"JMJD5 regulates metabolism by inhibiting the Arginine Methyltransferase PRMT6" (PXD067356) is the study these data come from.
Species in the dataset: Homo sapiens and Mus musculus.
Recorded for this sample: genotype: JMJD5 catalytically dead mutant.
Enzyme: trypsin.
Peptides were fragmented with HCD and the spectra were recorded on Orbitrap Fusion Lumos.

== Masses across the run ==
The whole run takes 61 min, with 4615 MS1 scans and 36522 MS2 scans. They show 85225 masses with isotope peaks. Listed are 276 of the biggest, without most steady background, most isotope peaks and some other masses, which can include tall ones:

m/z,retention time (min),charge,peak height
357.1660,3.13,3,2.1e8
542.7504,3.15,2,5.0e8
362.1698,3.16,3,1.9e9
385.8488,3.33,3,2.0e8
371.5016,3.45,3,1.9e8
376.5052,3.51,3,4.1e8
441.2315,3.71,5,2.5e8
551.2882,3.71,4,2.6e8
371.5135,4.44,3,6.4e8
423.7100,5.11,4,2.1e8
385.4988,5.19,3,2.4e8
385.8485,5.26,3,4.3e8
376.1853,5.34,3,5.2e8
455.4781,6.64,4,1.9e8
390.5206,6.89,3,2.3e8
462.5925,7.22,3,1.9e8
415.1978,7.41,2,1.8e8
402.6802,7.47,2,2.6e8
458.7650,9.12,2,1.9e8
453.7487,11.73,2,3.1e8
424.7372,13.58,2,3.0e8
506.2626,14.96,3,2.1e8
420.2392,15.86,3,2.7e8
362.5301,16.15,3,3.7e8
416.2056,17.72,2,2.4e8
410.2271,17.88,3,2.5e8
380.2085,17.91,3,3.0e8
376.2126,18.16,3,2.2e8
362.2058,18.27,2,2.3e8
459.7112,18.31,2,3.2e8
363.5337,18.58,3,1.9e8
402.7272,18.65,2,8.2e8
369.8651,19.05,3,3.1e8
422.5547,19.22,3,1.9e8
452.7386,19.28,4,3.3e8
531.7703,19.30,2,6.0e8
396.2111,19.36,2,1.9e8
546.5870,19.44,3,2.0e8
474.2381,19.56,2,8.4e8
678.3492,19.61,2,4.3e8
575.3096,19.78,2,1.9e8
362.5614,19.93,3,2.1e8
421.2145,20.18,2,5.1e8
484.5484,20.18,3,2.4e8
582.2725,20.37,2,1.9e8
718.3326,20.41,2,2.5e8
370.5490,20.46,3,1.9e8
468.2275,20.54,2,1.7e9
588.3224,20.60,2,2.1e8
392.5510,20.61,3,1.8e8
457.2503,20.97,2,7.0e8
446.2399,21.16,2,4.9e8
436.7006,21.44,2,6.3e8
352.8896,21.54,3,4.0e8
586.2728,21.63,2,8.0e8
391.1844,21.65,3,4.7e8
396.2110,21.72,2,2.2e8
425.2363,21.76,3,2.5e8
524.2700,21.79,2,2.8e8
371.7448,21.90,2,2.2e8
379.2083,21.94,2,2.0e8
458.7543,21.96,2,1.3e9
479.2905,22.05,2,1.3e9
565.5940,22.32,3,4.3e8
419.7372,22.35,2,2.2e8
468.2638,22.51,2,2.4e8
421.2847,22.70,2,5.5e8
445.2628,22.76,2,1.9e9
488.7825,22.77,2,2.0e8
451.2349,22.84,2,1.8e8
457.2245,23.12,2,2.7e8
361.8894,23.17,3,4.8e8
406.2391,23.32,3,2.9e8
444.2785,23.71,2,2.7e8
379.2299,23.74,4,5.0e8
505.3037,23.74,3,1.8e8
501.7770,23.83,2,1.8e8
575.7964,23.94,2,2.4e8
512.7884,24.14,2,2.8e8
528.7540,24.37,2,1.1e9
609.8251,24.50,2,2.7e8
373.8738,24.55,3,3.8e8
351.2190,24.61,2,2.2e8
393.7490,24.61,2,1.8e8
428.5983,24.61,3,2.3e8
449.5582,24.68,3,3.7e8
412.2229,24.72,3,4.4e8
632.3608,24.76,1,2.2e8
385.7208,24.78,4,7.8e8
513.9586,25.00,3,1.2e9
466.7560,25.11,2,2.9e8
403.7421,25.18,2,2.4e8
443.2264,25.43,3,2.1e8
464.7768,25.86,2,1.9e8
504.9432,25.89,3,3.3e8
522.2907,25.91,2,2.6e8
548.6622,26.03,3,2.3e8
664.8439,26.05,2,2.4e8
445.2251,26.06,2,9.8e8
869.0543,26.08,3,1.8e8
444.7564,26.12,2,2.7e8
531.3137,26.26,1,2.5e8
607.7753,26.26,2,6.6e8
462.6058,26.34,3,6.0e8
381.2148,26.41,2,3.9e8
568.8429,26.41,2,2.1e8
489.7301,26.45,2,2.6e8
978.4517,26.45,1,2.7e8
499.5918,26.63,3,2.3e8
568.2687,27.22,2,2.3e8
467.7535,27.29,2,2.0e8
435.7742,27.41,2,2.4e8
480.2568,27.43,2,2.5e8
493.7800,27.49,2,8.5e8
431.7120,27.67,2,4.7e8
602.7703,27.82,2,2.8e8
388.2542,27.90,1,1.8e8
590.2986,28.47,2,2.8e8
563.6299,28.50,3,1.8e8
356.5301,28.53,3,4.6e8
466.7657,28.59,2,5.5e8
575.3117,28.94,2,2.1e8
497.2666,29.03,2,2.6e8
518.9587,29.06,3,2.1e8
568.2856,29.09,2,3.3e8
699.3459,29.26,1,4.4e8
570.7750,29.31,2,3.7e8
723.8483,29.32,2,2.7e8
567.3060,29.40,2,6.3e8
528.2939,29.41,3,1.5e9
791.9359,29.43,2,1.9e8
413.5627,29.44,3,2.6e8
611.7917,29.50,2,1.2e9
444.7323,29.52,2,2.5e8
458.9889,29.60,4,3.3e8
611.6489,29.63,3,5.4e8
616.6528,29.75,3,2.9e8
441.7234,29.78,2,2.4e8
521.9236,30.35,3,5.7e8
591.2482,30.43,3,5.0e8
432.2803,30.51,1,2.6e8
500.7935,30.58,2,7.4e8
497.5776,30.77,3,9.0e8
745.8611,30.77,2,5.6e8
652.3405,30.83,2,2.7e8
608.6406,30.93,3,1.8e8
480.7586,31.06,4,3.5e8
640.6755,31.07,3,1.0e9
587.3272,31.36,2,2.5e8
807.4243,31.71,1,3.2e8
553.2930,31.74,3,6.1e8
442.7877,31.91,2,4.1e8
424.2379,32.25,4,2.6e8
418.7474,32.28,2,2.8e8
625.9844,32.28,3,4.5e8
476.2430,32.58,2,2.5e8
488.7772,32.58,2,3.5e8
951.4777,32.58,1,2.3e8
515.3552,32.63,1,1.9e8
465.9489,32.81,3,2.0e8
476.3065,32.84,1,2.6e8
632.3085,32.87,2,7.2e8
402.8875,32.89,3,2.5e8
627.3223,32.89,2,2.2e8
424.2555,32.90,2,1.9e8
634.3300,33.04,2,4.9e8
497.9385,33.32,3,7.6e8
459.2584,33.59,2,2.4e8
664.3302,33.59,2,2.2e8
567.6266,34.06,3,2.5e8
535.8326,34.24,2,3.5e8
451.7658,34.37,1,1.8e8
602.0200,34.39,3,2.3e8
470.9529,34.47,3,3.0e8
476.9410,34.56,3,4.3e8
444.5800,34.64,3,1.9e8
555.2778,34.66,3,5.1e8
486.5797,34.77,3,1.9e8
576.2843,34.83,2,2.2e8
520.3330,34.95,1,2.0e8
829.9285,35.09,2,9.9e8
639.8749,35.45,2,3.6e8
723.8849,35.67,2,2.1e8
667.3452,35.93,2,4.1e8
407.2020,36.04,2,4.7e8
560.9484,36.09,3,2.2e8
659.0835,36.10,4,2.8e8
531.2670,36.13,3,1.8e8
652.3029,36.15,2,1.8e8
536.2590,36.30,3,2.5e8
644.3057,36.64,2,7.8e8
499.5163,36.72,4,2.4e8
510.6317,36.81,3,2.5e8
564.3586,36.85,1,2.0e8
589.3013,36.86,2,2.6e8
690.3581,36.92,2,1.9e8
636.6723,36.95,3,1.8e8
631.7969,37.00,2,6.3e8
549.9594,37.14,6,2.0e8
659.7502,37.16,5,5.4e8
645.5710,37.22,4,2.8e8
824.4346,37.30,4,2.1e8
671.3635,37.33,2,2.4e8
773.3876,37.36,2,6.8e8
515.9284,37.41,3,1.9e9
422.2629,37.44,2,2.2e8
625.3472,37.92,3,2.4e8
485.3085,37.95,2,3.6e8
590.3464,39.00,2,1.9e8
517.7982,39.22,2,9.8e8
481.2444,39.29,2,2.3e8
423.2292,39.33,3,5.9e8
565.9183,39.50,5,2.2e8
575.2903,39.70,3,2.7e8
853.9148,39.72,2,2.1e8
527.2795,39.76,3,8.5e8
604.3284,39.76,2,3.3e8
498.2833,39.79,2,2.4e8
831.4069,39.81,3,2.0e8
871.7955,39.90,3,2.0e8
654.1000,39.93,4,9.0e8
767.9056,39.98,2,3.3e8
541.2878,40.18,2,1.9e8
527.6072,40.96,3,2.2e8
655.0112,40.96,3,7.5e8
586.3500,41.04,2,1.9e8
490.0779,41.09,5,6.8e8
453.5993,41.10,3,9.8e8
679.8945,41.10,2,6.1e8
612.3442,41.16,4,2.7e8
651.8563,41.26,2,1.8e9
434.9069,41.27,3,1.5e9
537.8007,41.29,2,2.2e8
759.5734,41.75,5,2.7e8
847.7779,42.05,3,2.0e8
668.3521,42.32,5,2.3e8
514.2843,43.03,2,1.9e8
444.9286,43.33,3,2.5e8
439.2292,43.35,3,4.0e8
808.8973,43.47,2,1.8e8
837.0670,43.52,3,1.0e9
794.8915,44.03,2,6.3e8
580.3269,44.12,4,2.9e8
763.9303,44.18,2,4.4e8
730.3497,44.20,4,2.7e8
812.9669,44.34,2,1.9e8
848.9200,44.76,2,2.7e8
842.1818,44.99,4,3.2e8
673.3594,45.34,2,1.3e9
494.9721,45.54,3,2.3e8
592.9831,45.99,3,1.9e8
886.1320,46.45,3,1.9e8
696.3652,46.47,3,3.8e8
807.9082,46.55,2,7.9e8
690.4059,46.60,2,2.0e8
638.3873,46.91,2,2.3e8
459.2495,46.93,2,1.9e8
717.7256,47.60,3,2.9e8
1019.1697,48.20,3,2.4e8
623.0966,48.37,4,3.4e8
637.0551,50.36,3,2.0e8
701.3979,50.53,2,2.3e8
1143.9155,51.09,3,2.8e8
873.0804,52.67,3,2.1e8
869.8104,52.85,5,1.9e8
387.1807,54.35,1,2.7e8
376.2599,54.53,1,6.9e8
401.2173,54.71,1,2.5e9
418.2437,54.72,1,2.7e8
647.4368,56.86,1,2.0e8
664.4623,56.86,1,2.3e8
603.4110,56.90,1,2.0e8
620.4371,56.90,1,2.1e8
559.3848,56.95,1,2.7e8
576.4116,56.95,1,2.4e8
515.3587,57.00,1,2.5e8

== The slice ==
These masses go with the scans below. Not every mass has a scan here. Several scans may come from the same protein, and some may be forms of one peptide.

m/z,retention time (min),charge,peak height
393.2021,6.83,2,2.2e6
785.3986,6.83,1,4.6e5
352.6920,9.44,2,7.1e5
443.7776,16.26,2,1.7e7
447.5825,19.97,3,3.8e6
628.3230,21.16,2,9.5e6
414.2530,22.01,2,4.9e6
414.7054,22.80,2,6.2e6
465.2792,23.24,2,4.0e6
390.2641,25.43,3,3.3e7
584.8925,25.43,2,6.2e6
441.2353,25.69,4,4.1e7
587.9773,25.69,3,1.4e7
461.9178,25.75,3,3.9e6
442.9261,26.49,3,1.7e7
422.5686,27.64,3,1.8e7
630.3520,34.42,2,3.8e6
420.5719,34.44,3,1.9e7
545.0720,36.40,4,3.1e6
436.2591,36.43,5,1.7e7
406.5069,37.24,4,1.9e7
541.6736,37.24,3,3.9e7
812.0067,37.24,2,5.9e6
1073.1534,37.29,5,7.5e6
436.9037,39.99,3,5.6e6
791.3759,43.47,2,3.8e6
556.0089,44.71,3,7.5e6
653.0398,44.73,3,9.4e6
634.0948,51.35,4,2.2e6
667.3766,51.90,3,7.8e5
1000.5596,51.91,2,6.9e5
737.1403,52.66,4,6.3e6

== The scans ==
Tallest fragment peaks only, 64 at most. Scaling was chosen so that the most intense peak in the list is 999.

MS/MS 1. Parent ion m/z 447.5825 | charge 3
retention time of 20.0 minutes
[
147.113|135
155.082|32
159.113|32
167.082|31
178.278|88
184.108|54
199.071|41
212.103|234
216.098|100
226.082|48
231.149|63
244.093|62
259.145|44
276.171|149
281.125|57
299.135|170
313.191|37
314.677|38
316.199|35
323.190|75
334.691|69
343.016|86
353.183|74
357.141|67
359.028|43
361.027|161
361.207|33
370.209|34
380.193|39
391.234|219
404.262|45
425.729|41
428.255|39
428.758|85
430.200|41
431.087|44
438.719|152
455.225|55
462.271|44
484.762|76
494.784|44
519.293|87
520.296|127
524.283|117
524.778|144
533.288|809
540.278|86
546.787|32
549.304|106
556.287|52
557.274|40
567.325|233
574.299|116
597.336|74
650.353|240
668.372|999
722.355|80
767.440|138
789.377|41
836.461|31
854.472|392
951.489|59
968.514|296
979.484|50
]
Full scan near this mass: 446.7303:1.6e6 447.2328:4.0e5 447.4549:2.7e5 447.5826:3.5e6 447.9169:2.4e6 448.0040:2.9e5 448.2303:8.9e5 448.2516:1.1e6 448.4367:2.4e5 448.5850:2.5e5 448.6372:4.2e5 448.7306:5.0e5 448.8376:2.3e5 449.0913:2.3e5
What each peak is:
m/z 147.113: y1 +K
m/z 404.262: y3 +RT
m/z 567.325: y4 +Y
m/z 668.372: y5 +T
m/z 334.691: y5++
m/z 767.440: y6 +V
m/z 854.472: y7 +S
m/z 968.514: y8 +N
m/z 484.762: y8++
m/z 533.288: y9++ +P
m/z 597.336: y10++ +K
m/z 276.171: b2 +FK
m/z 574.299: b5 +PNS
m/z 836.461: y7-H2O
m/z 951.489: y8-NH3
m/z 524.283: y9-H2O++
m/z 524.778: y9-NH3++
m/z 259.145: b2-NH3
m/z 556.287: b5-H2O
m/z 557.274: b5-NH3
m/z 184.108: internal PN-CO
m/z 212.103: internal PN
m/z 281.125: internal PNS-H2O
m/z 299.135: internal PNS
Best candidate: FKPNSVTYRTK
Certainty: confident, 99%
From: ATP-dependent RNA helicase DHX30 (DHX30, Q7L2E3)

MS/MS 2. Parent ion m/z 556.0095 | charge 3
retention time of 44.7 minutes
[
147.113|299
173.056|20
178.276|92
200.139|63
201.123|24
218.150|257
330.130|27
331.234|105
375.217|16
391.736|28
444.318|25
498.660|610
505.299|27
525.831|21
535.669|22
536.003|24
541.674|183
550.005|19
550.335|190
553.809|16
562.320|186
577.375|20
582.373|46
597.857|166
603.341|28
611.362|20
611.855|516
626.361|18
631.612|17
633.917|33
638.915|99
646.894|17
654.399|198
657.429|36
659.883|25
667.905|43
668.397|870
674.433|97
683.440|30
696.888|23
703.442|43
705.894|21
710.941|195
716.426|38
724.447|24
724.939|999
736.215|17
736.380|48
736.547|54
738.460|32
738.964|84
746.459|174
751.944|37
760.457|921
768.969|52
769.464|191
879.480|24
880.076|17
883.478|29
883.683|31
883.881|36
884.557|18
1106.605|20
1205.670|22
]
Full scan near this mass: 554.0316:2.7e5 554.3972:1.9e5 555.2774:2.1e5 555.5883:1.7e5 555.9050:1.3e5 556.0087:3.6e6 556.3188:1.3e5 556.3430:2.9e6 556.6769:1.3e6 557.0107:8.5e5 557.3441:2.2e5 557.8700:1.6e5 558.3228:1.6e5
What each peak is:
m/z 147.113: y1 +K
m/z 218.150: y2 +A
m/z 331.234: y3 +L
m/z 444.318: y4 +I
m/z 657.429: y6 +NV
m/z 884.557: y8 +NL
m/z 577.375: y10++ +IR
m/z 633.917: y11++ +L
m/z 498.660: y13+++ +AR
m/z 173.056: b1 +(+43.01)-E
m/z 626.361: b5
m/z 391.736: b6++ +R
m/z 505.299: b8++ +NL
m/z 562.320: b9++ +N
m/z 611.855: b10++ +V
m/z 668.397: b11++ +I
m/z 724.939: b12++ +L
m/z 760.457: b13++ +A
m/z 200.139: y2-H2O
m/z 201.123: y2-NH3
m/z 879.480: b7-NH3
m/z 1106.605: b9-NH3
m/z 553.809: b9-NH3++
m/z 1205.670: b10-NH3
m/z 603.341: b10-NH3++
m/z 659.883: b11-NH3++
m/z 716.426: b12-NH3++
m/z 751.944: b13-NH3++
m/z 550.005: parent-H2O+++
m/z 550.335: parent-NH3+++
Best candidate: (+43.01)-EARLIRNLNVILAK
Certainty: leaning, 65%
From: Alpha-2-macroglobulin receptor-associated protein (LRPAP1, P30533), if the peptide is right

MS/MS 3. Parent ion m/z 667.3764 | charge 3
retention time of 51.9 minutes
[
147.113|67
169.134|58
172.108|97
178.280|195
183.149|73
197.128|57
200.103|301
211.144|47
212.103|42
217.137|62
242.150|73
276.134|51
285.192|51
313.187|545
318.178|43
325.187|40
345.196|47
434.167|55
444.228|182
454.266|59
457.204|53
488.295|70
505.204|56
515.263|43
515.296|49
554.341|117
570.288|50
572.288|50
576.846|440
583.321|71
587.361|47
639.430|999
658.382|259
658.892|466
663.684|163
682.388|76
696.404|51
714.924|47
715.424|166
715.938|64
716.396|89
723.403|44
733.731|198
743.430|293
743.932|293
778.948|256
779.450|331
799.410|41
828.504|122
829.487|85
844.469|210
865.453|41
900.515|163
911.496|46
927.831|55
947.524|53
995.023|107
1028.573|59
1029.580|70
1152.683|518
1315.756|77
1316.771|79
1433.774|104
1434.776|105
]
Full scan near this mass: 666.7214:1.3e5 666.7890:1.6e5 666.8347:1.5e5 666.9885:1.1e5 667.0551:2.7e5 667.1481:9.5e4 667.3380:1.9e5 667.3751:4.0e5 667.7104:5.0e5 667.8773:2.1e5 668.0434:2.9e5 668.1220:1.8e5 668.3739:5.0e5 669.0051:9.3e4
What each peak is:
m/z 147.113: y1 +K
m/z 488.295: y4 +RQG
m/z 587.361: y5 +V
m/z 715.424: y6 +Q
m/z 828.504: y7 +I
m/z 1152.683: y10 +PNL
m/z 576.846: y10++
m/z 1315.756: y11 +Y
m/z 658.382: y11++
m/z 714.924: y12++ +L
m/z 743.430: y13++ +G
m/z 778.948: y14++ +A
m/z 844.469: y15++ +M
m/z 200.103: b2 +(+43.01)-GV
m/z 313.187: b3 +L
m/z 444.228: b4 +M
m/z 515.263: b5 +A
m/z 572.288: b6 +G
m/z 172.108: a2
m/z 285.192: a3
m/z 212.103: internal PN
m/z 242.150: internal IQ
m/z 325.187: internal PNL
m/z 743.932: y13++ M+1
m/z 779.450: y14++ M+1
Best candidate: (+43.01)-GVLMAGLYPNLIQVRQGK
Certainty: fairly confident, 90%
From: ATP-dependent RNA helicase DHX30 (DHX30, Q7L2E3)

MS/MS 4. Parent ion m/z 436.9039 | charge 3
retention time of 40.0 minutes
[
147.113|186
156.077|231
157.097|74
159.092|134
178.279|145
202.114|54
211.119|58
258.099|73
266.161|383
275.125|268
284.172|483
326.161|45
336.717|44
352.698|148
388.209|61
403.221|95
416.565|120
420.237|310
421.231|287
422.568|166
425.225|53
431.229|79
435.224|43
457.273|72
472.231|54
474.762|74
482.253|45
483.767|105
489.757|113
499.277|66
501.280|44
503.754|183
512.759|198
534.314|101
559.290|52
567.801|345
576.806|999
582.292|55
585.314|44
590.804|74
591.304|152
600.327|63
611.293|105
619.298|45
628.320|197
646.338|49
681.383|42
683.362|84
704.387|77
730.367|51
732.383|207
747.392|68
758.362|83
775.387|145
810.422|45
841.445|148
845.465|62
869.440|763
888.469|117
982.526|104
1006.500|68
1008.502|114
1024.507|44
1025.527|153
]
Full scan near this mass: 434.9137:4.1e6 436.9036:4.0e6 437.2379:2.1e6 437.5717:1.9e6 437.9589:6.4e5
What each peak is:
m/z 147.113: y1 +K
m/z 284.172: y2 +H
m/z 421.231: y3 +H
m/z 211.119: y3++
m/z 534.314: y4 +L
m/z 681.383: y5 +F
m/z 810.422: y6 +E
m/z 483.767: y7++ +R
m/z 576.806: y8++ +W
m/z 157.097: b1 +(+43.01)-L
m/z 499.277: b3 +WR
m/z 628.320: b4 +E
m/z 775.387: b5 +F
m/z 888.469: b6 +L
m/z 1025.527: b7 +H
m/z 266.161: y2-H2O
m/z 403.221: y3-H2O
m/z 474.762: y7-H2O++
m/z 567.801: y8-H2O++
m/z 482.253: b3-NH3
m/z 611.293: b4-NH3
m/z 758.362: b5-NH3
m/z 1008.502: b7-NH3
m/z 600.327: a4
m/z 747.392: a5
m/z 431.229: parent-NH3+++
m/z 275.125: internal HH
m/z 388.209: internal LHH
m/z 472.231: internal WRE
m/z 619.298: internal WREF
m/z 159.092: immonium W
Best candidate: (+43.01)-LWREFLHHK
Certainty: fairly confident, 90%
From: Alpha-2-macroglobulin receptor-associated protein (LRPAP1, P30533)

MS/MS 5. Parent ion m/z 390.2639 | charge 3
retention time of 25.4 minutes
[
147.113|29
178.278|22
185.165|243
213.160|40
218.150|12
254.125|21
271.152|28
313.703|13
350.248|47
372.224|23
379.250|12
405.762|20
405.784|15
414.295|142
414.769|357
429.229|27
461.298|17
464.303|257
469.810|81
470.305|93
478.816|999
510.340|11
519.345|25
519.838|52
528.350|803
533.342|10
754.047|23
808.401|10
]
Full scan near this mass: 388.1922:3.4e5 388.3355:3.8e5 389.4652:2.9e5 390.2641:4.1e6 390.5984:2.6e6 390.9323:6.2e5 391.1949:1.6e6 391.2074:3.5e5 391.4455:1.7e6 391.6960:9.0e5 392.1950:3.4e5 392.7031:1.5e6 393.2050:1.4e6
What each peak is:
m/z 147.113: y1 +K
m/z 218.150: y2 +A
m/z 414.295: y7++
m/z 478.816: y8++ +E
m/z 528.350: y9++ +V
m/z 213.160: b2 +LV
m/z 470.305: y4-NH3
m/z 405.784: y7-NH3++
m/z 469.810: y8-H2O++
m/z 519.345: y9-H2O++
m/z 519.838: y9-NH3++
m/z 185.165: a2
Best candidate: LVEGLK(+42.05)RLAK
Certainty: fairly confident, 85%
From: Elongation factor 2 (EEF2, P13639)

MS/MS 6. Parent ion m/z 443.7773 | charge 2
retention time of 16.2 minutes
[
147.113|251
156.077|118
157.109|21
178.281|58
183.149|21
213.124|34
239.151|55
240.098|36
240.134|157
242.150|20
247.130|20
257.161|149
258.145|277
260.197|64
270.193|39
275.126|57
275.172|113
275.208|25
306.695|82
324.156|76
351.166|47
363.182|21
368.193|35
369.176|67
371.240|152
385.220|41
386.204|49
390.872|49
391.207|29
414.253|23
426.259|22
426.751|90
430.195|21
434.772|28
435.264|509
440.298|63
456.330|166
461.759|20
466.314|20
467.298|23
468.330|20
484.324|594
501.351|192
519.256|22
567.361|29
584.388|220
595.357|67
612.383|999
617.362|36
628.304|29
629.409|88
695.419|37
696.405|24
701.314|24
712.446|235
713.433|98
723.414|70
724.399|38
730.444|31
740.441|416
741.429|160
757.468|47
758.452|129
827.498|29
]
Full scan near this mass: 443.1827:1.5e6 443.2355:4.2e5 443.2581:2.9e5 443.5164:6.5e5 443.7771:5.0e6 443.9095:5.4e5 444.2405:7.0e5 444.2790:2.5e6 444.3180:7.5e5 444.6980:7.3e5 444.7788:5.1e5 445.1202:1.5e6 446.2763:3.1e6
What each peak is:
m/z 147.113: y1 +K
m/z 275.172: y2 +Q
m/z 617.362: y5 +TLQ
m/z 730.444: y6 +L
m/z 270.193: b2 +RL
m/z 371.240: b3 +T
m/z 484.324: b4 +L
m/z 612.383: b5 +Q
m/z 306.695: b5++
m/z 740.441: b6 +Q
m/z 257.161: y2-H2O
m/z 258.145: y2-NH3
m/z 385.220: y3-H2O
m/z 386.204: y3-NH3
m/z 466.314: b4-H2O
m/z 467.298: b4-NH3
m/z 595.357: b5-NH3
m/z 723.414: b6-NH3
m/z 456.330: a4
m/z 584.388: a5
m/z 712.446: a6
m/z 434.772: parent-H2O++
m/z 435.264: parent-NH3++
m/z 242.150: internal LQ
Best candidate: RLTLQQK
Certainty: confident, 99%
From: U5 small nuclear ribonucleoprotein 200 kDa helicase (SNRNP200, O75643) (or a close relative)

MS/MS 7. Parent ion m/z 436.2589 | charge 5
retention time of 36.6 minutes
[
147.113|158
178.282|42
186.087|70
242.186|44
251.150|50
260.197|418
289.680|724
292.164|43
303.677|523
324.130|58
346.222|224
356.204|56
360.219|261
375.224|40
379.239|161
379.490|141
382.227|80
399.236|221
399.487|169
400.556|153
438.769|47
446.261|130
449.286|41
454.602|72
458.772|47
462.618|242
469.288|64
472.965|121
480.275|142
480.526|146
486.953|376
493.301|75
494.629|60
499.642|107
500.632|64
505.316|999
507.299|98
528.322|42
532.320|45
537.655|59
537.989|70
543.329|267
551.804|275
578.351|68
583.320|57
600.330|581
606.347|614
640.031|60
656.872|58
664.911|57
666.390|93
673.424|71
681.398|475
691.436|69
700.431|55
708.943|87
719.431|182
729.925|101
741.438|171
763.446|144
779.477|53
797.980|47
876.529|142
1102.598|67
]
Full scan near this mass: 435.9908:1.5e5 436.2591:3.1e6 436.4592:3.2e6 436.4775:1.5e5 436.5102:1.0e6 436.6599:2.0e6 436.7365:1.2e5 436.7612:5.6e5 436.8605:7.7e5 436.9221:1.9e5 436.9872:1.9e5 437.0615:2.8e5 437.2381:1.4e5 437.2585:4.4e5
What each peak is:
m/z 147.113: y1 +K
m/z 260.197: y2 +L
m/z 375.224: y3 +D
m/z 446.261: y4 +A
m/z 583.320: y5 +H
m/z 292.164: y5++
m/z 681.398: y12++
m/z 454.602: y12+++
m/z 729.925: y13++ +P
m/z 486.953: y13+++
m/z 356.204: b3 +AQR
m/z 469.288: b4 +L
m/z 606.347: b5 +H
m/z 303.677: b5++
m/z 719.431: b6 +L
m/z 360.219: b6++
m/z 741.438: b13++
m/z 494.629: b13+++
m/z 797.980: b14++ +L
m/z 532.320: b14+++
m/z 640.031: b17+++ +HAD
m/z 242.186: y2-H2O
m/z 578.351: a5
m/z 691.436: a6
m/z 324.130: internal HAD
m/z 666.390: internal PVRLAE
Best candidate: AQRLHLPPVRLAELHADLK
Certainty: confident, 99%
From: Alpha-2-macroglobulin receptor-associated protein (LRPAP1, P30533)

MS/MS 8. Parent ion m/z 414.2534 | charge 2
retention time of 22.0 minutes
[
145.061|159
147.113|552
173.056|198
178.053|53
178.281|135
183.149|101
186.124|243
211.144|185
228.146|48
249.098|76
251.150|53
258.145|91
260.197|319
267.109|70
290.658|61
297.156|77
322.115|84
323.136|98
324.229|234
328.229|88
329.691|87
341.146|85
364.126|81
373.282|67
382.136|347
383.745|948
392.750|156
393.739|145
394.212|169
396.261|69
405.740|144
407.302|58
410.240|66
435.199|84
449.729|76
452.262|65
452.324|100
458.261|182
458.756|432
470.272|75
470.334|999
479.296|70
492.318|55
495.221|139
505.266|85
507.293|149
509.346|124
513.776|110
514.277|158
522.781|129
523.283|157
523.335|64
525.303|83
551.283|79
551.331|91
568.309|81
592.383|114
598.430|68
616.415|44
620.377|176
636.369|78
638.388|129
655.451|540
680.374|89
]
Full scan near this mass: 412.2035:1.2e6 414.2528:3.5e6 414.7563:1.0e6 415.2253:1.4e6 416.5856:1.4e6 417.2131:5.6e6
What each peak is:
m/z 147.113: y1 +K
m/z 260.197: y2 +L
m/z 373.282: y3 +L
m/z 470.334: y4 +P
m/z 598.430: y5 +K
m/z 655.451: y6 +G
m/z 328.229: y6++
m/z 173.056: b1 +(+43.01)-E
m/z 568.309: b5
m/z 452.324: y4-H2O
m/z 341.146: b3-NH3
m/z 551.283: b5-NH3
m/z 145.061: a1
m/z 405.740: parent-NH3++
m/z 324.229: internal PLL
m/z 396.261: internal GKPL
Best candidate: (+43.01)-EGKPLLK
Certainty: fairly confident, 90%
From: Elongation factor 2 (EEF2, P13639)

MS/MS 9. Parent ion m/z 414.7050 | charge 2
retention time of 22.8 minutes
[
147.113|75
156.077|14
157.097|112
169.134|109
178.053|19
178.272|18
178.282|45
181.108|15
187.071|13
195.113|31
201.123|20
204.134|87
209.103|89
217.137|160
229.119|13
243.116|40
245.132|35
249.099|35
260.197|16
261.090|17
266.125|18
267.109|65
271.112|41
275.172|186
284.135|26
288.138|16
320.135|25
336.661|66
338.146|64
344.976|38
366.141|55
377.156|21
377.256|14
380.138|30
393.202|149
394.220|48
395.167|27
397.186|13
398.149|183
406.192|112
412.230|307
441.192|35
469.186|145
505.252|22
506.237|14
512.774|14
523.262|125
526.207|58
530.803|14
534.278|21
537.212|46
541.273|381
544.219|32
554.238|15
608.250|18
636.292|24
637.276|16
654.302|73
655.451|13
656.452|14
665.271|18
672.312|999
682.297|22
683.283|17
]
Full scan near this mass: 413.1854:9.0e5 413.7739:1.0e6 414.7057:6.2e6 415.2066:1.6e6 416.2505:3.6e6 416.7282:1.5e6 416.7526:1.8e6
What each peak is:
m/z 147.113: y1 +K
m/z 204.134: y2 +G
m/z 275.172: y3 +A
m/z 412.230: y4 +H
m/z 541.273: y5 +E
m/z 672.312: y6 +M
m/z 336.661: y6++
m/z 157.097: b1 +(+43.01)-I
m/z 288.138: b2 +M
m/z 554.238: b4 +EH
m/z 682.297: b6 +AG
m/z 394.220: y4-H2O
m/z 523.262: y5-H2O
m/z 654.302: y6-H2O
m/z 406.192: parent-NH3++
m/z 181.108: internal HA-CO
m/z 209.103: internal HA
m/z 249.099: internal EH-H2O
m/z 261.090: internal ME
m/z 266.125: internal HAG
m/z 267.109: internal EH
m/z 320.135: internal EHA-H2O
m/z 338.146: internal EHA
m/z 380.138: internal MEH-H2O
m/z 395.167: internal EHAG
m/z 398.149: internal MEH
m/z 469.186: internal MEHA
Best candidate: (+43.01)-IMEHAGK
Certainty: leaning, 80%
From: U5 small nuclear ribonucleoprotein 200 kDa helicase (SNRNP200, O75643), if the peptide is right

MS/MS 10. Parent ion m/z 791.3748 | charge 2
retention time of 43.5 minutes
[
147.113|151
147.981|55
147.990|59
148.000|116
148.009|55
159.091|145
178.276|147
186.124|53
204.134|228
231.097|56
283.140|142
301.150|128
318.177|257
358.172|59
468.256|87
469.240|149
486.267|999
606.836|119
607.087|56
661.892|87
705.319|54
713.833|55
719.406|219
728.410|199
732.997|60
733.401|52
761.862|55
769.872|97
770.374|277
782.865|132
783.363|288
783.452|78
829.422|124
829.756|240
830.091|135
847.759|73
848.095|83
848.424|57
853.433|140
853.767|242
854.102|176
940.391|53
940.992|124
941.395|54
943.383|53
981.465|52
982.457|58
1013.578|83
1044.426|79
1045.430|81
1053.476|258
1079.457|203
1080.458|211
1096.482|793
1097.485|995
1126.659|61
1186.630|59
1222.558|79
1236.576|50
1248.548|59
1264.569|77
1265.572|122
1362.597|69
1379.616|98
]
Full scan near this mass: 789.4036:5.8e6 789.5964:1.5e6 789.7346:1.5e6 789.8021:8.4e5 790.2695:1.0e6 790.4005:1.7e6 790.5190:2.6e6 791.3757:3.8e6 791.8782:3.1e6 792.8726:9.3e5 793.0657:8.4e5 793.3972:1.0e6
What each peak is:
m/z 147.113: y1 +K
m/z 204.134: y2 +G
m/z 318.177: y3 +N
m/z 486.267: y5 +PA
m/z 301.150: y6++ +D
m/z 981.465: b7
m/z 1096.482: b8 +D
m/z 1264.569: b10 +PA
m/z 186.124: y2-H2O
m/z 469.240: y5-NH3
m/z 1222.558: y11-NH3
m/z 1079.457: b8-NH3
m/z 1236.576: a10
m/z 782.865: parent-NH3++
m/z 283.140: internal PAN
m/z 159.091: immonium W
m/z 1080.458: b8-NH3 M+1
m/z 1097.485: b8 M+1
Best candidate: (+43.01)-LWGDRYFDPANGK
Certainty: tentative, 40%
From: Elongation factor 2 (EEF2, P13639), if the peptide is right

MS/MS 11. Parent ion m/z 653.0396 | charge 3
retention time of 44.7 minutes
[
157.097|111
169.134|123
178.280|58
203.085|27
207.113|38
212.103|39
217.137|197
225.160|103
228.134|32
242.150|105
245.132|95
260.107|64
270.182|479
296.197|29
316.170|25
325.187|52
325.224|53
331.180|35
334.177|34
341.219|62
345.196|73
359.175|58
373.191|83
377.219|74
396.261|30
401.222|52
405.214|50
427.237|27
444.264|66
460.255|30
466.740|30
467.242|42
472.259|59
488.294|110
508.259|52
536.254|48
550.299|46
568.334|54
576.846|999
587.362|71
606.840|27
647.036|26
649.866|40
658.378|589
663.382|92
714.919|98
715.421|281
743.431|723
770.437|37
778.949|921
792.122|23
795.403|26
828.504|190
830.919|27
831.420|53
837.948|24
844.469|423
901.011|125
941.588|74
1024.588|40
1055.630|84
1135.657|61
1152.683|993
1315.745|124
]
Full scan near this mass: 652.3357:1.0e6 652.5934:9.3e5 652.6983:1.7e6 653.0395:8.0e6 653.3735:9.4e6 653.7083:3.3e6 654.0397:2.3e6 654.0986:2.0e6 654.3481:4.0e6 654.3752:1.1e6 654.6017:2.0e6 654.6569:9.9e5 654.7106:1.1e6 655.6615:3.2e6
Against scan 3, the neutral mass is about 43.01 Da lighter. The peaks in common include scan 3's y10, y10++, y11, y11++, y12++, y13++, y14++ and y15++. Moved by the same mass: scan 3's b2 to 157.097, b3 to 270.182, b4 to 401.222, b5 to 472.259.
What each peak is:
m/z 488.294: y4
m/z 587.362: y5 +V
m/z 715.421: y6 +Q
m/z 828.504: y7 +I
m/z 941.588: y8 +L
m/z 1055.630: y9 +N
m/z 1152.683: y10 +P
m/z 576.846: y10++
m/z 1315.745: y11 +Y
m/z 658.378: y11++
m/z 714.919: y12++ +L
m/z 743.431: y13++ +G
m/z 778.949: y14++ +A
m/z 844.469: y15++ +M
m/z 901.011: y16++ +L
m/z 157.097: b2 +GV
m/z 270.182: b3 +L
m/z 401.222: b4 +M
m/z 472.259: b5 +A
m/z 1135.657: y10-NH3
m/z 568.334: y10-NH3++
m/z 649.866: y11-NH3++
m/z 770.437: y14-NH3++
m/z 444.264: a5
m/z 647.036: parent-H2O+++
m/z 203.085: internal MA
m/z 212.103: internal PN
m/z 217.137: internal LM-CO
m/z 228.134: internal NL
m/z 242.150: internal IQ
m/z 245.132: internal LM
m/z 260.107: internal MAG
m/z 316.170: internal LMA
m/z 325.187: internal PNL
m/z 334.177: internal GLY
m/z 341.219: internal NLI
m/z 373.191: internal LMAG
m/z 405.214: internal AGLY
Best candidate: GVLMAGLYPNLIQVRQGK
Certainty: confident, 99%
From: ATP-dependent RNA helicase DHX30 (DHX30, Q7L2E3)

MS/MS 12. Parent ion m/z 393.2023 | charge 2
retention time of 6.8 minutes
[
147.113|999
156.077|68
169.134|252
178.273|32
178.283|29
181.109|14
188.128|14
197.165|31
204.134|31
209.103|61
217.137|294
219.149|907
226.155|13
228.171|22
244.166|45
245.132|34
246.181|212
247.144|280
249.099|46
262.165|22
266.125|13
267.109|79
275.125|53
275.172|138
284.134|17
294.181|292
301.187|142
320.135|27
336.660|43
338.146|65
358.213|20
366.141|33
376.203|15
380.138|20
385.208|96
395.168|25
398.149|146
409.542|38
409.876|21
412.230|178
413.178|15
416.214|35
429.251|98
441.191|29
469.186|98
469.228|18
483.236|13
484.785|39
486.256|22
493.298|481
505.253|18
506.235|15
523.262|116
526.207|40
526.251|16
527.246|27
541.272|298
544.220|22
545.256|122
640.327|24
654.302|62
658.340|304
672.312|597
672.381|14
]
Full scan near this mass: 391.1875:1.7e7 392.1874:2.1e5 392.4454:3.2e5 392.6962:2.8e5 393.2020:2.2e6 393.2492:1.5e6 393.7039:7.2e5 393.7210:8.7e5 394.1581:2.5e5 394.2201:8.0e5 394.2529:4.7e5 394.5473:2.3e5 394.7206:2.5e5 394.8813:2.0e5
What each peak is:
m/z 147.113: y1 +K
m/z 204.134: y2 +G
m/z 275.172: y3 +A
m/z 412.230: y4 +H
m/z 541.272: y5 +E
m/z 672.312: y6 +M
m/z 336.660: y6++
m/z 245.132: b2 +IM
m/z 523.262: y5-H2O
m/z 654.302: y6-H2O
m/z 217.137: a2
m/z 266.125: internal HAG
m/z 320.135: internal EHA-H2O
m/z 338.146: internal EHA
m/z 380.138: internal MEH-H2O
m/z 395.168: internal EHAG
m/z 398.149: internal MEH
m/z 469.186: internal MEHA
Best candidate: IMEHAGK
Certainty: confident, 99%
From: U5 small nuclear ribonucleoprotein 200 kDa helicase (SNRNP200, O75643)
Probably co-isolated: KLEDGPK/2 at m/z 393.72, with y2 244.166, y3 301.187, y4 416.214, b4 486.256, y5 545.256, b6 640.327, y6 658.340

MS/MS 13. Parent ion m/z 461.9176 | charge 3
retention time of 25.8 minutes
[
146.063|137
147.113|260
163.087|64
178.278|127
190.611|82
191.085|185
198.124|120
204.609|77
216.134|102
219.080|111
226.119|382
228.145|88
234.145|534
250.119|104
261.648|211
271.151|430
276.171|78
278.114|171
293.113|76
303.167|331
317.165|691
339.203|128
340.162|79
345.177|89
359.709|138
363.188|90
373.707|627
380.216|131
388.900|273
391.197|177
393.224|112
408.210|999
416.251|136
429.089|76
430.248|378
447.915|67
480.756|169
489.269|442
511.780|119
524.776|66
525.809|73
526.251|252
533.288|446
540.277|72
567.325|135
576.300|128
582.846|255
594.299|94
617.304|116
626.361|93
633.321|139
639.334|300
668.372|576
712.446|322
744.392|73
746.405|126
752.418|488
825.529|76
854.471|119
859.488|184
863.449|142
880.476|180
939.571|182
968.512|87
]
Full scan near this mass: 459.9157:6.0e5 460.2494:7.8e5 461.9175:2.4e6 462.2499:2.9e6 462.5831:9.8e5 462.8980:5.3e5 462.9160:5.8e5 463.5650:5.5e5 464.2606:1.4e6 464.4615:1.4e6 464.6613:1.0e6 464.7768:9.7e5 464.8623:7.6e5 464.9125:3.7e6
Against scan 1, this peptide measures about 43.01 Da heavier. Recurring here: scan 1's y1, y4, y5, y7, y8 and y9++. Moved by the same mass: scan 1's b5 to 617.304.
What each peak is:
m/z 147.113: y1 +K
m/z 567.325: y4 +YRT
m/z 668.372: y5 +T
m/z 854.471: y7 +SV
m/z 968.512: y8 +N
m/z 533.288: y9++ +P
m/z 617.304: b5
m/z 524.776: y9-NH3++
m/z 163.087: a1
Best candidate: (+43.01)-FKPNSVTYRTK
Certainty: leaning, 75%
From: ATP-dependent RNA helicase DHX30 (DHX30, Q7L2E3), if the peptide is right

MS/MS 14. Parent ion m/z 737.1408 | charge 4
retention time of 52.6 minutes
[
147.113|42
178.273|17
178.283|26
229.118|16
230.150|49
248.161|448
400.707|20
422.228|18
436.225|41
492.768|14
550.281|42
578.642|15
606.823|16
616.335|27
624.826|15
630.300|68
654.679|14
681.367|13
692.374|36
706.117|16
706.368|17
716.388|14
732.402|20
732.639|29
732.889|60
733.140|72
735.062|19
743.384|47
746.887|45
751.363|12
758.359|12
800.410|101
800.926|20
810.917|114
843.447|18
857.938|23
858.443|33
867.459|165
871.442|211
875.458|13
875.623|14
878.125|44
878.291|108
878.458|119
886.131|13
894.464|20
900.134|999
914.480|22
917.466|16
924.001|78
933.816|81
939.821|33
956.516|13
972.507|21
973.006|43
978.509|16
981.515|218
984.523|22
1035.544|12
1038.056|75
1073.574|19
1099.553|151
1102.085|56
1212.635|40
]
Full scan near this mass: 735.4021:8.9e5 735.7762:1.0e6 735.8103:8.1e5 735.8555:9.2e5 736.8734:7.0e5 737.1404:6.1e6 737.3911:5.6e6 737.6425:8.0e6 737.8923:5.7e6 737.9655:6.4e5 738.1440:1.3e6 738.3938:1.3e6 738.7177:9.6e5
What each peak is:
m/z 147.113: y1 +K
m/z 248.161: y2 +T
m/z 751.363: y6
m/z 624.826: y11++
m/z 681.367: y12++ +L
m/z 746.887: y13++ +M
m/z 810.917: y14++ +Q
m/z 867.459: y15++ +L
m/z 578.642: y15+++
m/z 924.001: y16++ +I
m/z 616.335: y16+++
m/z 981.515: y17++ +D
m/z 654.679: y17+++
m/z 1038.056: y18++ +L
m/z 692.374: y18+++
m/z 1073.574: y19++ +A
m/z 1102.085: y20++ +G
m/z 735.062: y20+++
m/z 630.300: b5
m/z 743.384: b6 +L
m/z 800.410: b7 +G
m/z 400.707: b7++
m/z 871.442: b8 +A
m/z 436.225: b8++
m/z 984.523: b9 +L
m/z 492.768: b9++
m/z 1099.553: b10 +D
m/z 550.281: b10++
m/z 1212.635: b11 +I
m/z 606.823: b11++
m/z 732.402: b20+++
m/z 900.134: b24+++
m/z 933.816: b25+++ +T
m/z 230.150: y2-H2O
m/z 972.507: y17-H2O++
m/z 973.006: y17-NH3++
m/z 843.447: a8
m/z 732.639: parent-H2O++++
m/z 732.889: parent-NH3++++
m/z 229.118: internal LD
m/z 733.140: parent-NH3++++ M+1
Best candidate: GRWTELGALDILQMLGRAGRPQYDTK
Certainty: confident, 99%
From: U5 small nuclear ribonucleoprotein 200 kDa helicase (SNRNP200, O75643)

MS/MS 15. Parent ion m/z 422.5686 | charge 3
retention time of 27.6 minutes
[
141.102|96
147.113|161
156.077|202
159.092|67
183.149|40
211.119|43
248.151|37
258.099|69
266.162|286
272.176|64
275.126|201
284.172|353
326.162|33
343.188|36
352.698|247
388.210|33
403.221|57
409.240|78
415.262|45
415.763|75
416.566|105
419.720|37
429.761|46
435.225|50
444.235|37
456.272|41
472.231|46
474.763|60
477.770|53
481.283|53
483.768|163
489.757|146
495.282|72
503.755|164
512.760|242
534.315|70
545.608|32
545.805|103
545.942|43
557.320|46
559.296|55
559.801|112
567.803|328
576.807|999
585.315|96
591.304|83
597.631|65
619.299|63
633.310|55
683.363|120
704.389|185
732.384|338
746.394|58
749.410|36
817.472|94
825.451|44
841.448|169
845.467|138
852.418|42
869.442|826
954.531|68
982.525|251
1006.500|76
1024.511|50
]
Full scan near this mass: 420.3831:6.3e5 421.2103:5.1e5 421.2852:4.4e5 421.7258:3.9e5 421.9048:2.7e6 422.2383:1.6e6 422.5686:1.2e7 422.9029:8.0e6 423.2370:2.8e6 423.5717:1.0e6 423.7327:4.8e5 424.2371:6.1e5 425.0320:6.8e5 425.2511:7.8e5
Relative to scan 4, this peptide measures about 43.01 Da lighter. The peaks in common include that scan's y1, y2, y3++, y4, y7++ and y8++. Moved by the same mass: scan 4's b3 to 456.272, b4 to 585.315, b5 to 732.384, b6 to 845.467, b7 to 982.525.
What each peak is:
m/z 147.113: y1 +K
m/z 284.172: y2 +H
m/z 211.119: y3++ +H
m/z 534.315: y4 +L
m/z 483.768: y7++ +REF
m/z 576.807: y8++ +W
m/z 456.272: b3 +LWR
m/z 585.315: b4 +E
m/z 732.384: b5 +F
m/z 845.467: b6 +L
m/z 982.525: b7 +H
m/z 266.162: y2-H2O
m/z 403.221: y3-H2O
m/z 474.763: y7-H2O++
m/z 567.803: y8-H2O++
m/z 272.176: a2
m/z 557.320: a4
m/z 704.389: a5
m/z 817.472: a6
m/z 954.531: a7
m/z 416.566: parent-H2O+++
m/z 275.126: internal HH
m/z 343.188: internal WR
m/z 388.210: internal LHH
m/z 472.231: internal WRE
m/z 619.299: internal WREF
m/z 159.092: immonium W
Best candidate: LWREFLHHK
Certainty: confident, 99%
From: Alpha-2-macroglobulin receptor-associated protein (LRPAP1, P30533)

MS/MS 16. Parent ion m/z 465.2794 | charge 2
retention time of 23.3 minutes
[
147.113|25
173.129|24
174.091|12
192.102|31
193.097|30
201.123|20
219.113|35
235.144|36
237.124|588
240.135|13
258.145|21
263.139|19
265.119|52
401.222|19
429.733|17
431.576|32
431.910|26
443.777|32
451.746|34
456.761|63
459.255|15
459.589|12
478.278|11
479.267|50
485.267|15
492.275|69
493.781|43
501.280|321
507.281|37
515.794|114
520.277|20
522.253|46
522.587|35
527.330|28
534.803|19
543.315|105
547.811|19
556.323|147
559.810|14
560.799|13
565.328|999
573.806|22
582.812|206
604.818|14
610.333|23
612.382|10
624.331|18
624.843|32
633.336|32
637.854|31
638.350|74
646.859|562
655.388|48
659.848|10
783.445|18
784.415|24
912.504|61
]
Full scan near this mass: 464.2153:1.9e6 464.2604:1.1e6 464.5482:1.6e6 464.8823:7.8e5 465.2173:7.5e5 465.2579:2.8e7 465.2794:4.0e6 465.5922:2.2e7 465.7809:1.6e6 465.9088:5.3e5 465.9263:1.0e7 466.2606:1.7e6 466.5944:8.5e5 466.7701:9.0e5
What each peak is:
m/z 147.113: y1 +K
m/z 527.330: b4
m/z 655.388: b5 +Q
m/z 783.445: b6 +Q
m/z 258.145: y2-NH3
m/z 638.350: b5-NH3
m/z 456.761: parent-NH3++
Best candidate: KLREQQK
Certainty: doubtful, 30%

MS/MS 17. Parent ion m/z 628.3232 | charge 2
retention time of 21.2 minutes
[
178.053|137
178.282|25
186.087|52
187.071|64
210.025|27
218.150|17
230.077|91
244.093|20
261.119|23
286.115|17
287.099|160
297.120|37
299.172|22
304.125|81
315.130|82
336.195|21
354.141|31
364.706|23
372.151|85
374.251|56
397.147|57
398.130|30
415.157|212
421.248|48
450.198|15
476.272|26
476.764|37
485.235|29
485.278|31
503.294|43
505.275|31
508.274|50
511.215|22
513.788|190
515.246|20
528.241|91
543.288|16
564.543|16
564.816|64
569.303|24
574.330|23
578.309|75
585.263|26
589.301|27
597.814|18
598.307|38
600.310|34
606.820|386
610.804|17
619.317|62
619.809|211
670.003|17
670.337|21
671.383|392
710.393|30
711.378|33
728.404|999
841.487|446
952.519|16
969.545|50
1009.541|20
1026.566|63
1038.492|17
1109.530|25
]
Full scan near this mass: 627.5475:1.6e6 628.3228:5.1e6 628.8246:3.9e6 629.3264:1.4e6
What each peak is:
m/z 218.150: y2 +AK
m/z 374.251: y3 +R
m/z 503.294: y4 +E
m/z 574.330: y5 +A
m/z 671.383: y6 +P
m/z 336.195: y6++
m/z 728.404: y7 +G
m/z 364.706: y7++
m/z 841.487: y8 +L
m/z 421.248: y8++
m/z 969.545: y9 +Q
m/z 485.278: y9++
m/z 1026.566: y10 +G
m/z 513.788: y10++
m/z 578.309: y11++ +E
m/z 230.077: b2 +(+43.01)-GE
m/z 287.099: b3 +G
m/z 415.157: b4 +Q
m/z 528.241: b5 +L
m/z 585.263: b6 +G
m/z 1038.492: b10
m/z 1109.530: b11 +A
m/z 710.393: y7-H2O
m/z 711.378: y7-NH3
m/z 952.519: y9-NH3
m/z 476.272: y9-H2O++
m/z 476.764: y9-NH3++
m/z 1009.541: y10-NH3
m/z 505.275: y10-NH3++
m/z 569.303: y11-H2O++
m/z 397.147: b4-H2O
m/z 398.130: b4-NH3
m/z 511.215: b5-NH3
m/z 619.317: parent-H2O++
m/z 619.809: parent-NH3++
m/z 186.087: internal GQ
m/z 187.071: internal EG
m/z 297.120: internal EGQ-H2O
m/z 299.172: internal GQL
m/z 315.130: internal EGQ
Best candidate: (+43.01)-GEGQLGPAERAK
Certainty: fairly confident, 85%
From: Elongation factor 2 (EEF2, P13639)

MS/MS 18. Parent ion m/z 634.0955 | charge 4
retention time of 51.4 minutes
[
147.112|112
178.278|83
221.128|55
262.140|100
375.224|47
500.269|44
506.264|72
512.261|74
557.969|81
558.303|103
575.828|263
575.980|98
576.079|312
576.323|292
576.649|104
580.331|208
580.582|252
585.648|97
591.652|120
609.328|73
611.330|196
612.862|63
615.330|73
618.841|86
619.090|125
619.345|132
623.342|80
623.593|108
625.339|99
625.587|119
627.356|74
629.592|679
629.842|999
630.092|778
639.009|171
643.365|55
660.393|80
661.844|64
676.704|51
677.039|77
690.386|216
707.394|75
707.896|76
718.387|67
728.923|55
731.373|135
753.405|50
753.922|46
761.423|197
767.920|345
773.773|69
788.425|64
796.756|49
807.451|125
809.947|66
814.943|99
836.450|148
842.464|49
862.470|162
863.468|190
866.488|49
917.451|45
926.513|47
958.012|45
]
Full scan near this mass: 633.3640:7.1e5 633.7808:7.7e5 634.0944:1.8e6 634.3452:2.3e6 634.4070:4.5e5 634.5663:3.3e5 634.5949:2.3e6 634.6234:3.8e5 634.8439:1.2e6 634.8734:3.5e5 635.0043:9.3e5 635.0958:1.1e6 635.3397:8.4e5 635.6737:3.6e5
What each peak is:
m/z 147.112: y1 +K
m/z 262.140: y2 +D
m/z 375.224: y3 +L
m/z 506.264: y4 +M
m/z 619.345: y5 +L
m/z 690.386: y6 +A
m/z 761.423: y7 +A
m/z 862.470: y8 +T
m/z 500.269: y9++ +H
m/z 627.356: y16+++
m/z 580.331: y20++++
m/z 661.844: b11++
m/z 718.387: b12++ +L
m/z 767.920: b13++ +V
m/z 836.450: b14++ +H
m/z 557.969: b14+++
m/z 591.652: b15+++ +T
m/z 615.330: b16+++ +A
m/z 958.012: b17++ +A
m/z 639.009: b17+++
m/z 676.704: b18+++ +L
m/z 629.592: parent-H2O++++
m/z 629.842: parent-NH3++++
m/z 558.303: b14+++ M+1
m/z 580.582: y20++++ M+1
m/z 630.092: parent-NH3++++ M+1
m/z 677.039: b18+++ M+1
Best candidate: (+43.01)-GDPLLDQRRLDLVHTAALMLDK
Certainty: tentative, 55%
From: U5 small nuclear ribonucleoprotein 200 kDa helicase (SNRNP200, O75643), if the peptide is right

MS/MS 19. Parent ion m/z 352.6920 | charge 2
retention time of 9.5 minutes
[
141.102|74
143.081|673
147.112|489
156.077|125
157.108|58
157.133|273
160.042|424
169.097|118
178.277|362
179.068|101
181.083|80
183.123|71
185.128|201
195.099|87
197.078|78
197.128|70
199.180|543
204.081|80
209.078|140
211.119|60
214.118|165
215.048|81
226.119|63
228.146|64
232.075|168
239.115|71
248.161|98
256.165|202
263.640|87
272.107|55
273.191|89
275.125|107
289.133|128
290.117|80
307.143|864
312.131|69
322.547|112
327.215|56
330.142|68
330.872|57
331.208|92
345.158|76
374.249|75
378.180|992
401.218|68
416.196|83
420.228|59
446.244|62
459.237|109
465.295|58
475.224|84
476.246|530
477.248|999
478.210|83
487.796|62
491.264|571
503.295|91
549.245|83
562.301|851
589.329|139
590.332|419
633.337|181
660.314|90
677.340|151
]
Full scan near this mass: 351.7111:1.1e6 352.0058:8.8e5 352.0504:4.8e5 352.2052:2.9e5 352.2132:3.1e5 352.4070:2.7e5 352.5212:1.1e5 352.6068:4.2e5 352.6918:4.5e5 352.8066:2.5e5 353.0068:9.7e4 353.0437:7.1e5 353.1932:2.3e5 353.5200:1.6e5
What each peak is:
m/z 147.112: y1 +K
m/z 307.143: y2 +C(+57.02)
m/z 378.180: y3 +A
m/z 491.264: y4 +L
m/z 562.301: y5 +A
m/z 633.337: y6 +A
m/z 143.081: b2 +AA
m/z 214.118: b3 +A
m/z 289.133: y2-H2O
m/z 290.117: y2-NH3
m/z 256.165: internal AAL
m/z 345.158: internal LAC(+57.02)
m/z 416.196: internal ALAC(+57.02)
Best candidate: AAALAC(+57.02)K
Certainty: confident, 99%
From: ATP-dependent RNA helicase DHX30 (DHX30, Q7L2E3)

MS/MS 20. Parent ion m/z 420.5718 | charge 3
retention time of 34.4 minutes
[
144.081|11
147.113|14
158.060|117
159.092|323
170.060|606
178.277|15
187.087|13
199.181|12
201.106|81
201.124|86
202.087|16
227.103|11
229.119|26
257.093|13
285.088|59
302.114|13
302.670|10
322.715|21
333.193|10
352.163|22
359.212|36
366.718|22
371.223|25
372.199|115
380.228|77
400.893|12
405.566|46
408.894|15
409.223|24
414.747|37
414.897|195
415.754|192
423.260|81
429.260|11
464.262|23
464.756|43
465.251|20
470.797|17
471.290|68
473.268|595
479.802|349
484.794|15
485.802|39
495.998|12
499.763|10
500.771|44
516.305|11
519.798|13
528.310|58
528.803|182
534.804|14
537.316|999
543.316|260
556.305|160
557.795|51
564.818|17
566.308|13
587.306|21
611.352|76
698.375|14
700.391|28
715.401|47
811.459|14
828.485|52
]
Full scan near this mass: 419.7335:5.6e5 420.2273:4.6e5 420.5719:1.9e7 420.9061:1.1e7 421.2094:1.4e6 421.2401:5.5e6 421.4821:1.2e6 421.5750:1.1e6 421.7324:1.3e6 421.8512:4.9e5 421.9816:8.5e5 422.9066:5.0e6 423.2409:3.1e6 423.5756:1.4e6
What each peak is:
m/z 147.113: y1 +K
m/z 333.193: y2 +W
m/z 366.718: y5++ +SRR
m/z 423.260: y6++ +L
m/z 479.802: y7++ +I
m/z 537.316: y8++ +D
m/z 302.114: b2 +WD
m/z 464.262: b7++
m/z 715.401: y5-NH3
m/z 828.485: y6-NH3
m/z 414.747: y6-NH3++
m/z 470.797: y7-H2O++
m/z 471.290: y7-NH3++
m/z 528.310: y8-H2O++
m/z 528.803: y8-NH3++
m/z 414.897: parent-NH3+++
m/z 201.124: internal LS
m/z 229.119: internal DI
m/z 159.092: immonium W
Best candidate: WDILSRRWK
Certainty: confident, 99%
From: U5 small nuclear ribonucleoprotein 200 kDa helicase (SNRNP200, O75643)

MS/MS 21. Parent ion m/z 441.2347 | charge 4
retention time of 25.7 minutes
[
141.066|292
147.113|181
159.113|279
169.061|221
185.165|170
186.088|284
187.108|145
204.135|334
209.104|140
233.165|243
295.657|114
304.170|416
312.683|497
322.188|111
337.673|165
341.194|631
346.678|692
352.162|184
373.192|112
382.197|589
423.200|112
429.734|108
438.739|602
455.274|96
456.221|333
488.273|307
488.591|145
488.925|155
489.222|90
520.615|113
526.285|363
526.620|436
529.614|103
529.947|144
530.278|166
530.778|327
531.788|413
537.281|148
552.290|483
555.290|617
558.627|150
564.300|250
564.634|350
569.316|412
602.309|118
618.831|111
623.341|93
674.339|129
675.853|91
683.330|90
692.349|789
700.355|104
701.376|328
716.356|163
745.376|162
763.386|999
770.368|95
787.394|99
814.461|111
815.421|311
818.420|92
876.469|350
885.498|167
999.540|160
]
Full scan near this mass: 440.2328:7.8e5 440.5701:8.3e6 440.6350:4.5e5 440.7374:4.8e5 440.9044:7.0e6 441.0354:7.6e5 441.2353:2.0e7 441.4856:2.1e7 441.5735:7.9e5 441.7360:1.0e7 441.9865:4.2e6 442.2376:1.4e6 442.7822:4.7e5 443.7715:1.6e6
What each peak is:
m/z 147.113: y1 +K
m/z 204.135: y2 +G
m/z 341.194: y3 +H
m/z 456.221: y4 +D
m/z 555.290: y5 +V
m/z 692.349: y6 +H
m/z 346.678: y6++
m/z 763.386: y7 +A
m/z 382.197: y7++
m/z 876.469: y8 +I
m/z 438.739: y8++
m/z 488.273: y9++ +V
m/z 531.788: y10++ +S
m/z 488.591: y13+++ +RNM
m/z 526.285: y14+++ +I
m/z 564.300: y15+++ +N
m/z 186.088: b2 +AN
m/z 455.274: b4 +IR
m/z 569.316: b5 +N
m/z 700.355: b6 +M
m/z 787.394: b7 +S
m/z 999.540: b9 +VI
m/z 187.108: y2-NH3
m/z 537.281: y5-H2O
m/z 674.339: y6-H2O
m/z 337.673: y6-H2O++
m/z 745.376: y7-H2O
m/z 373.192: y7-H2O++
m/z 429.734: y8-H2O++
m/z 169.061: b2-NH3
m/z 552.290: b5-NH3
m/z 683.330: b6-NH3
m/z 770.368: b7-NH3
m/z 209.104: internal AH
m/z 322.188: internal IAH
m/z 352.162: internal HVD
m/z 423.200: internal AHVD
m/z 489.222: internal RNMS
m/z 488.925: y13+++ M+1
m/z 526.620: y14+++ M+1
m/z 564.634: y15+++ M+1
Best candidate: ANIRNMSVIAHVDHGK
Certainty: confident, 99%
From: Elongation factor 2 (EEF2, P13639)

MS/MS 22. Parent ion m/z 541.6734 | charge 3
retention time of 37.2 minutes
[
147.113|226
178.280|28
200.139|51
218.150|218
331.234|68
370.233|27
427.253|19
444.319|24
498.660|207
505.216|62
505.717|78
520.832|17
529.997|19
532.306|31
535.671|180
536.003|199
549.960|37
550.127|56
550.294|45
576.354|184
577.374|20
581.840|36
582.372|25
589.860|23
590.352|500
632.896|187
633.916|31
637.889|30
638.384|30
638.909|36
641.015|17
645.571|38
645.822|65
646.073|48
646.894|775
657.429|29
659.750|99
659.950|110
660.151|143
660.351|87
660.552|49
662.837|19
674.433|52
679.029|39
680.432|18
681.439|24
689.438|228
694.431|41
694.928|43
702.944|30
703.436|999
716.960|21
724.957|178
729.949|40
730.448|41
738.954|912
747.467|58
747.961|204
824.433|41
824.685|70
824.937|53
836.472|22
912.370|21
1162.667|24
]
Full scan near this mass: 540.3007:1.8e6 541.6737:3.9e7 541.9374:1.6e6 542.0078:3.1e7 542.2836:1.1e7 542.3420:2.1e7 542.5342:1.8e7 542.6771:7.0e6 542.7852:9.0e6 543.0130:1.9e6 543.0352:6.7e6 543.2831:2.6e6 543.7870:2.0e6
What each peak is:
m/z 147.113: y1 +K
m/z 218.150: y2 +A
m/z 331.234: y3 +L
m/z 444.319: y4 +I
m/z 657.429: y6 +NV
m/z 520.832: y9++ +RNL
m/z 577.374: y10++ +I
m/z 633.916: y11++ +L
m/z 498.660: y13+++ +AR
m/z 370.233: b6++
m/z 427.253: b7++ +N
m/z 590.352: b10++ +LNV
m/z 646.894: b11++ +I
m/z 703.436: b12++ +L
m/z 738.954: b13++ +A
m/z 200.139: y2-H2O
m/z 836.472: b7-NH3
m/z 532.306: b9-NH3++
m/z 1162.667: b10-NH3
m/z 581.840: b10-NH3++
m/z 637.889: b11-H2O++
m/z 638.384: b11-NH3++
m/z 694.431: b12-H2O++
m/z 694.928: b12-NH3++
m/z 729.949: b13-H2O++
m/z 730.448: b13-NH3++
m/z 535.671: parent-H2O+++
m/z 536.003: parent-NH3+++
Best candidate: EARLIRNLNVILAK
Certainty: confident, 99%
From: Alpha-2-macroglobulin receptor-associated protein (LRPAP1, P30533)

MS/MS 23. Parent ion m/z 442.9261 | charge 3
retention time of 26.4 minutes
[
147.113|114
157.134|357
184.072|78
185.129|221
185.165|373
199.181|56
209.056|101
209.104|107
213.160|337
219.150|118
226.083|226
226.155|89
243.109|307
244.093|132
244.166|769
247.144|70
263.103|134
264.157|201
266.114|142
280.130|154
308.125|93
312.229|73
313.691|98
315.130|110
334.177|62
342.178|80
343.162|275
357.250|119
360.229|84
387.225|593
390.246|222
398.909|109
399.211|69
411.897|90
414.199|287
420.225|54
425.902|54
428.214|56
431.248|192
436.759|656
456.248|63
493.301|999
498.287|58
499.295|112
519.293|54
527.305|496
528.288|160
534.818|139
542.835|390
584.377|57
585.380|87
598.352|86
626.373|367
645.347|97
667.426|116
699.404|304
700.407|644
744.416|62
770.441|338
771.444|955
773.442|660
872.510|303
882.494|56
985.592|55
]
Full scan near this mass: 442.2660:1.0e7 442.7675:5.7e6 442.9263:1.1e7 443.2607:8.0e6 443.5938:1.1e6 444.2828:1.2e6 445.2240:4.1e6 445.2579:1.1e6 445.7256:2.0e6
What each peak is:
m/z 147.113: y1 +K
m/z 390.246: y3 +SR
m/z 527.305: y4 +H
m/z 264.157: y4++
m/z 626.373: y5 +V
m/z 313.691: y5++
m/z 773.442: y6 +F
m/z 387.225: y6++
m/z 872.510: y7 +V
m/z 436.759: y7++
m/z 985.592: y8 +L
m/z 493.301: y8++
m/z 542.835: y9++ +V
m/z 243.109: b2 +NQ
m/z 342.178: b3 +V
m/z 598.352: y10-NH3++
m/z 226.083: b2-NH3
m/z 185.165: internal VL-CO
m/z 213.160: internal VL
m/z 219.150: internal VF-CO
m/z 247.144: internal VF
m/z 312.229: internal VLV
m/z 360.229: internal LVF
Best candidate: NQVLVFVHSRK
Certainty: confident, 99%
From: U5 small nuclear ribonucleoprotein 200 kDa helicase (SNRNP200, O75643)
Probably co-isolated: IADQVIPK/2 at m/z 442.27, with b2 185.129, y2 244.166, y3 357.250, b4 428.214, y5 584.377, y6 699.404, y7 770.441

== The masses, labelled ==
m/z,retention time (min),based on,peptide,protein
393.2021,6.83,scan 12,IMEHAGK,SNRNP200
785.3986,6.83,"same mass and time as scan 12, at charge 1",IMEHAGK,SNRNP200
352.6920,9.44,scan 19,AAALAC(+57.02)K,DHX30
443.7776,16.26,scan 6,RLTLQQK,SNRNP200 (or a close relative)
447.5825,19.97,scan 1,FKPNSVTYRTK,DHX30
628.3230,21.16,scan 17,(+43.01)-GEGQLGPAERAK,EEF2
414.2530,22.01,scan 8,(+43.01)-EGKPLLK,EEF2
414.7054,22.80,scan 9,(+43.01)-IMEHAGK (uncertain),"SNRNP200, if the peptide is right"
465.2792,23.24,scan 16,KLREQQK (only a guess),-
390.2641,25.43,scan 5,LVEGLK(+42.05)RLAK,EEF2
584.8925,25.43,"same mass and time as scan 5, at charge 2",LVEGLK(+42.05)RLAK,EEF2
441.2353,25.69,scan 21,ANIRNMSVIAHVDHGK,EEF2
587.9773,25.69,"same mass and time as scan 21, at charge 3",ANIRNMSVIAHVDHGK,EEF2
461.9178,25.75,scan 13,(+43.01)-FKPNSVTYRTK (uncertain),"DHX30, if the peptide is right"
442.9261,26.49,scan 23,NQVLVFVHSRK,SNRNP200
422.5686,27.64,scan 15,LWREFLHHK,LRPAP1
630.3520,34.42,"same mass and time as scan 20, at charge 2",WDILSRRWK,SNRNP200
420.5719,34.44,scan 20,WDILSRRWK,SNRNP200
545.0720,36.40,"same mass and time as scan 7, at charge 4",AQRLHLPPVRLAELHADLK,LRPAP1
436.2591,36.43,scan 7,AQRLHLPPVRLAELHADLK,LRPAP1
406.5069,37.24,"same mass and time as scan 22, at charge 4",EARLIRNLNVILAK,LRPAP1
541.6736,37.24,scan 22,EARLIRNLNVILAK,LRPAP1
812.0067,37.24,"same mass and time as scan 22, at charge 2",EARLIRNLNVILAK,LRPAP1
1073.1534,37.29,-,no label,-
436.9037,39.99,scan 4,(+43.01)-LWREFLHHK,LRPAP1
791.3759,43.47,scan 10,(+43.01)-LWGDRYFDPANGK (only a guess),"EEF2, if the peptide is right"
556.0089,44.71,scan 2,(+43.01)-EARLIRNLNVILAK (uncertain),"LRPAP1, if the peptide is right"
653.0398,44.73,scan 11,GVLMAGLYPNLIQVRQGK,DHX30
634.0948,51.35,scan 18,(+43.01)-GDPLLDQRRLDLVHTAALMLDK (uncertain),"SNRNP200, if the peptide is right"
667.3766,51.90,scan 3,(+43.01)-GVLMAGLYPNLIQVRQGK,DHX30
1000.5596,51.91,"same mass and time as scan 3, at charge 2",(+43.01)-GVLMAGLYPNLIQVRQGK,DHX30
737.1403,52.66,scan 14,GRWTELGALDILQMLGRAGRPQYDTK,SNRNP200

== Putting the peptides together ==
- Scans 1, 3, 11 and 19: 3 peptides of ATP-dependent RNA helicase DHX30 (DHX30, Q7L2E3). These scans cover residues 304-310, 1017-1034 and 1041-1051 of its 1194 residues. Scan 13 may belong here too.
- Scans 4, 7, 15 and 22: 3 peptides of Alpha-2-macroglobulin receptor-associated protein (LRPAP1, P30533). These scans cover residues 66-84, 108-121 and 172-180 of its 357 residues. Scan 2 may belong here too.
- Scans 5, 8, 17 and 21: 4 peptides of Elongation factor 2 (EEF2, P13639). These scans cover residues 17-32, 240-251, 331-337 and 520-529 of its 858 residues. Scan 10 may belong here too.
- Scans 6, 12, 14, 20 and 23: 5 peptides of U5 small nuclear ribonucleoprotein 200 kDa helicase (SNRNP200, O75643). These scans cover residues 712-729, 839-864, 1432-1440 and 2081-2087 of its 2136 residues. 1 of the peptides could also come from a close relative. Scans 9 and 18 may belong here too.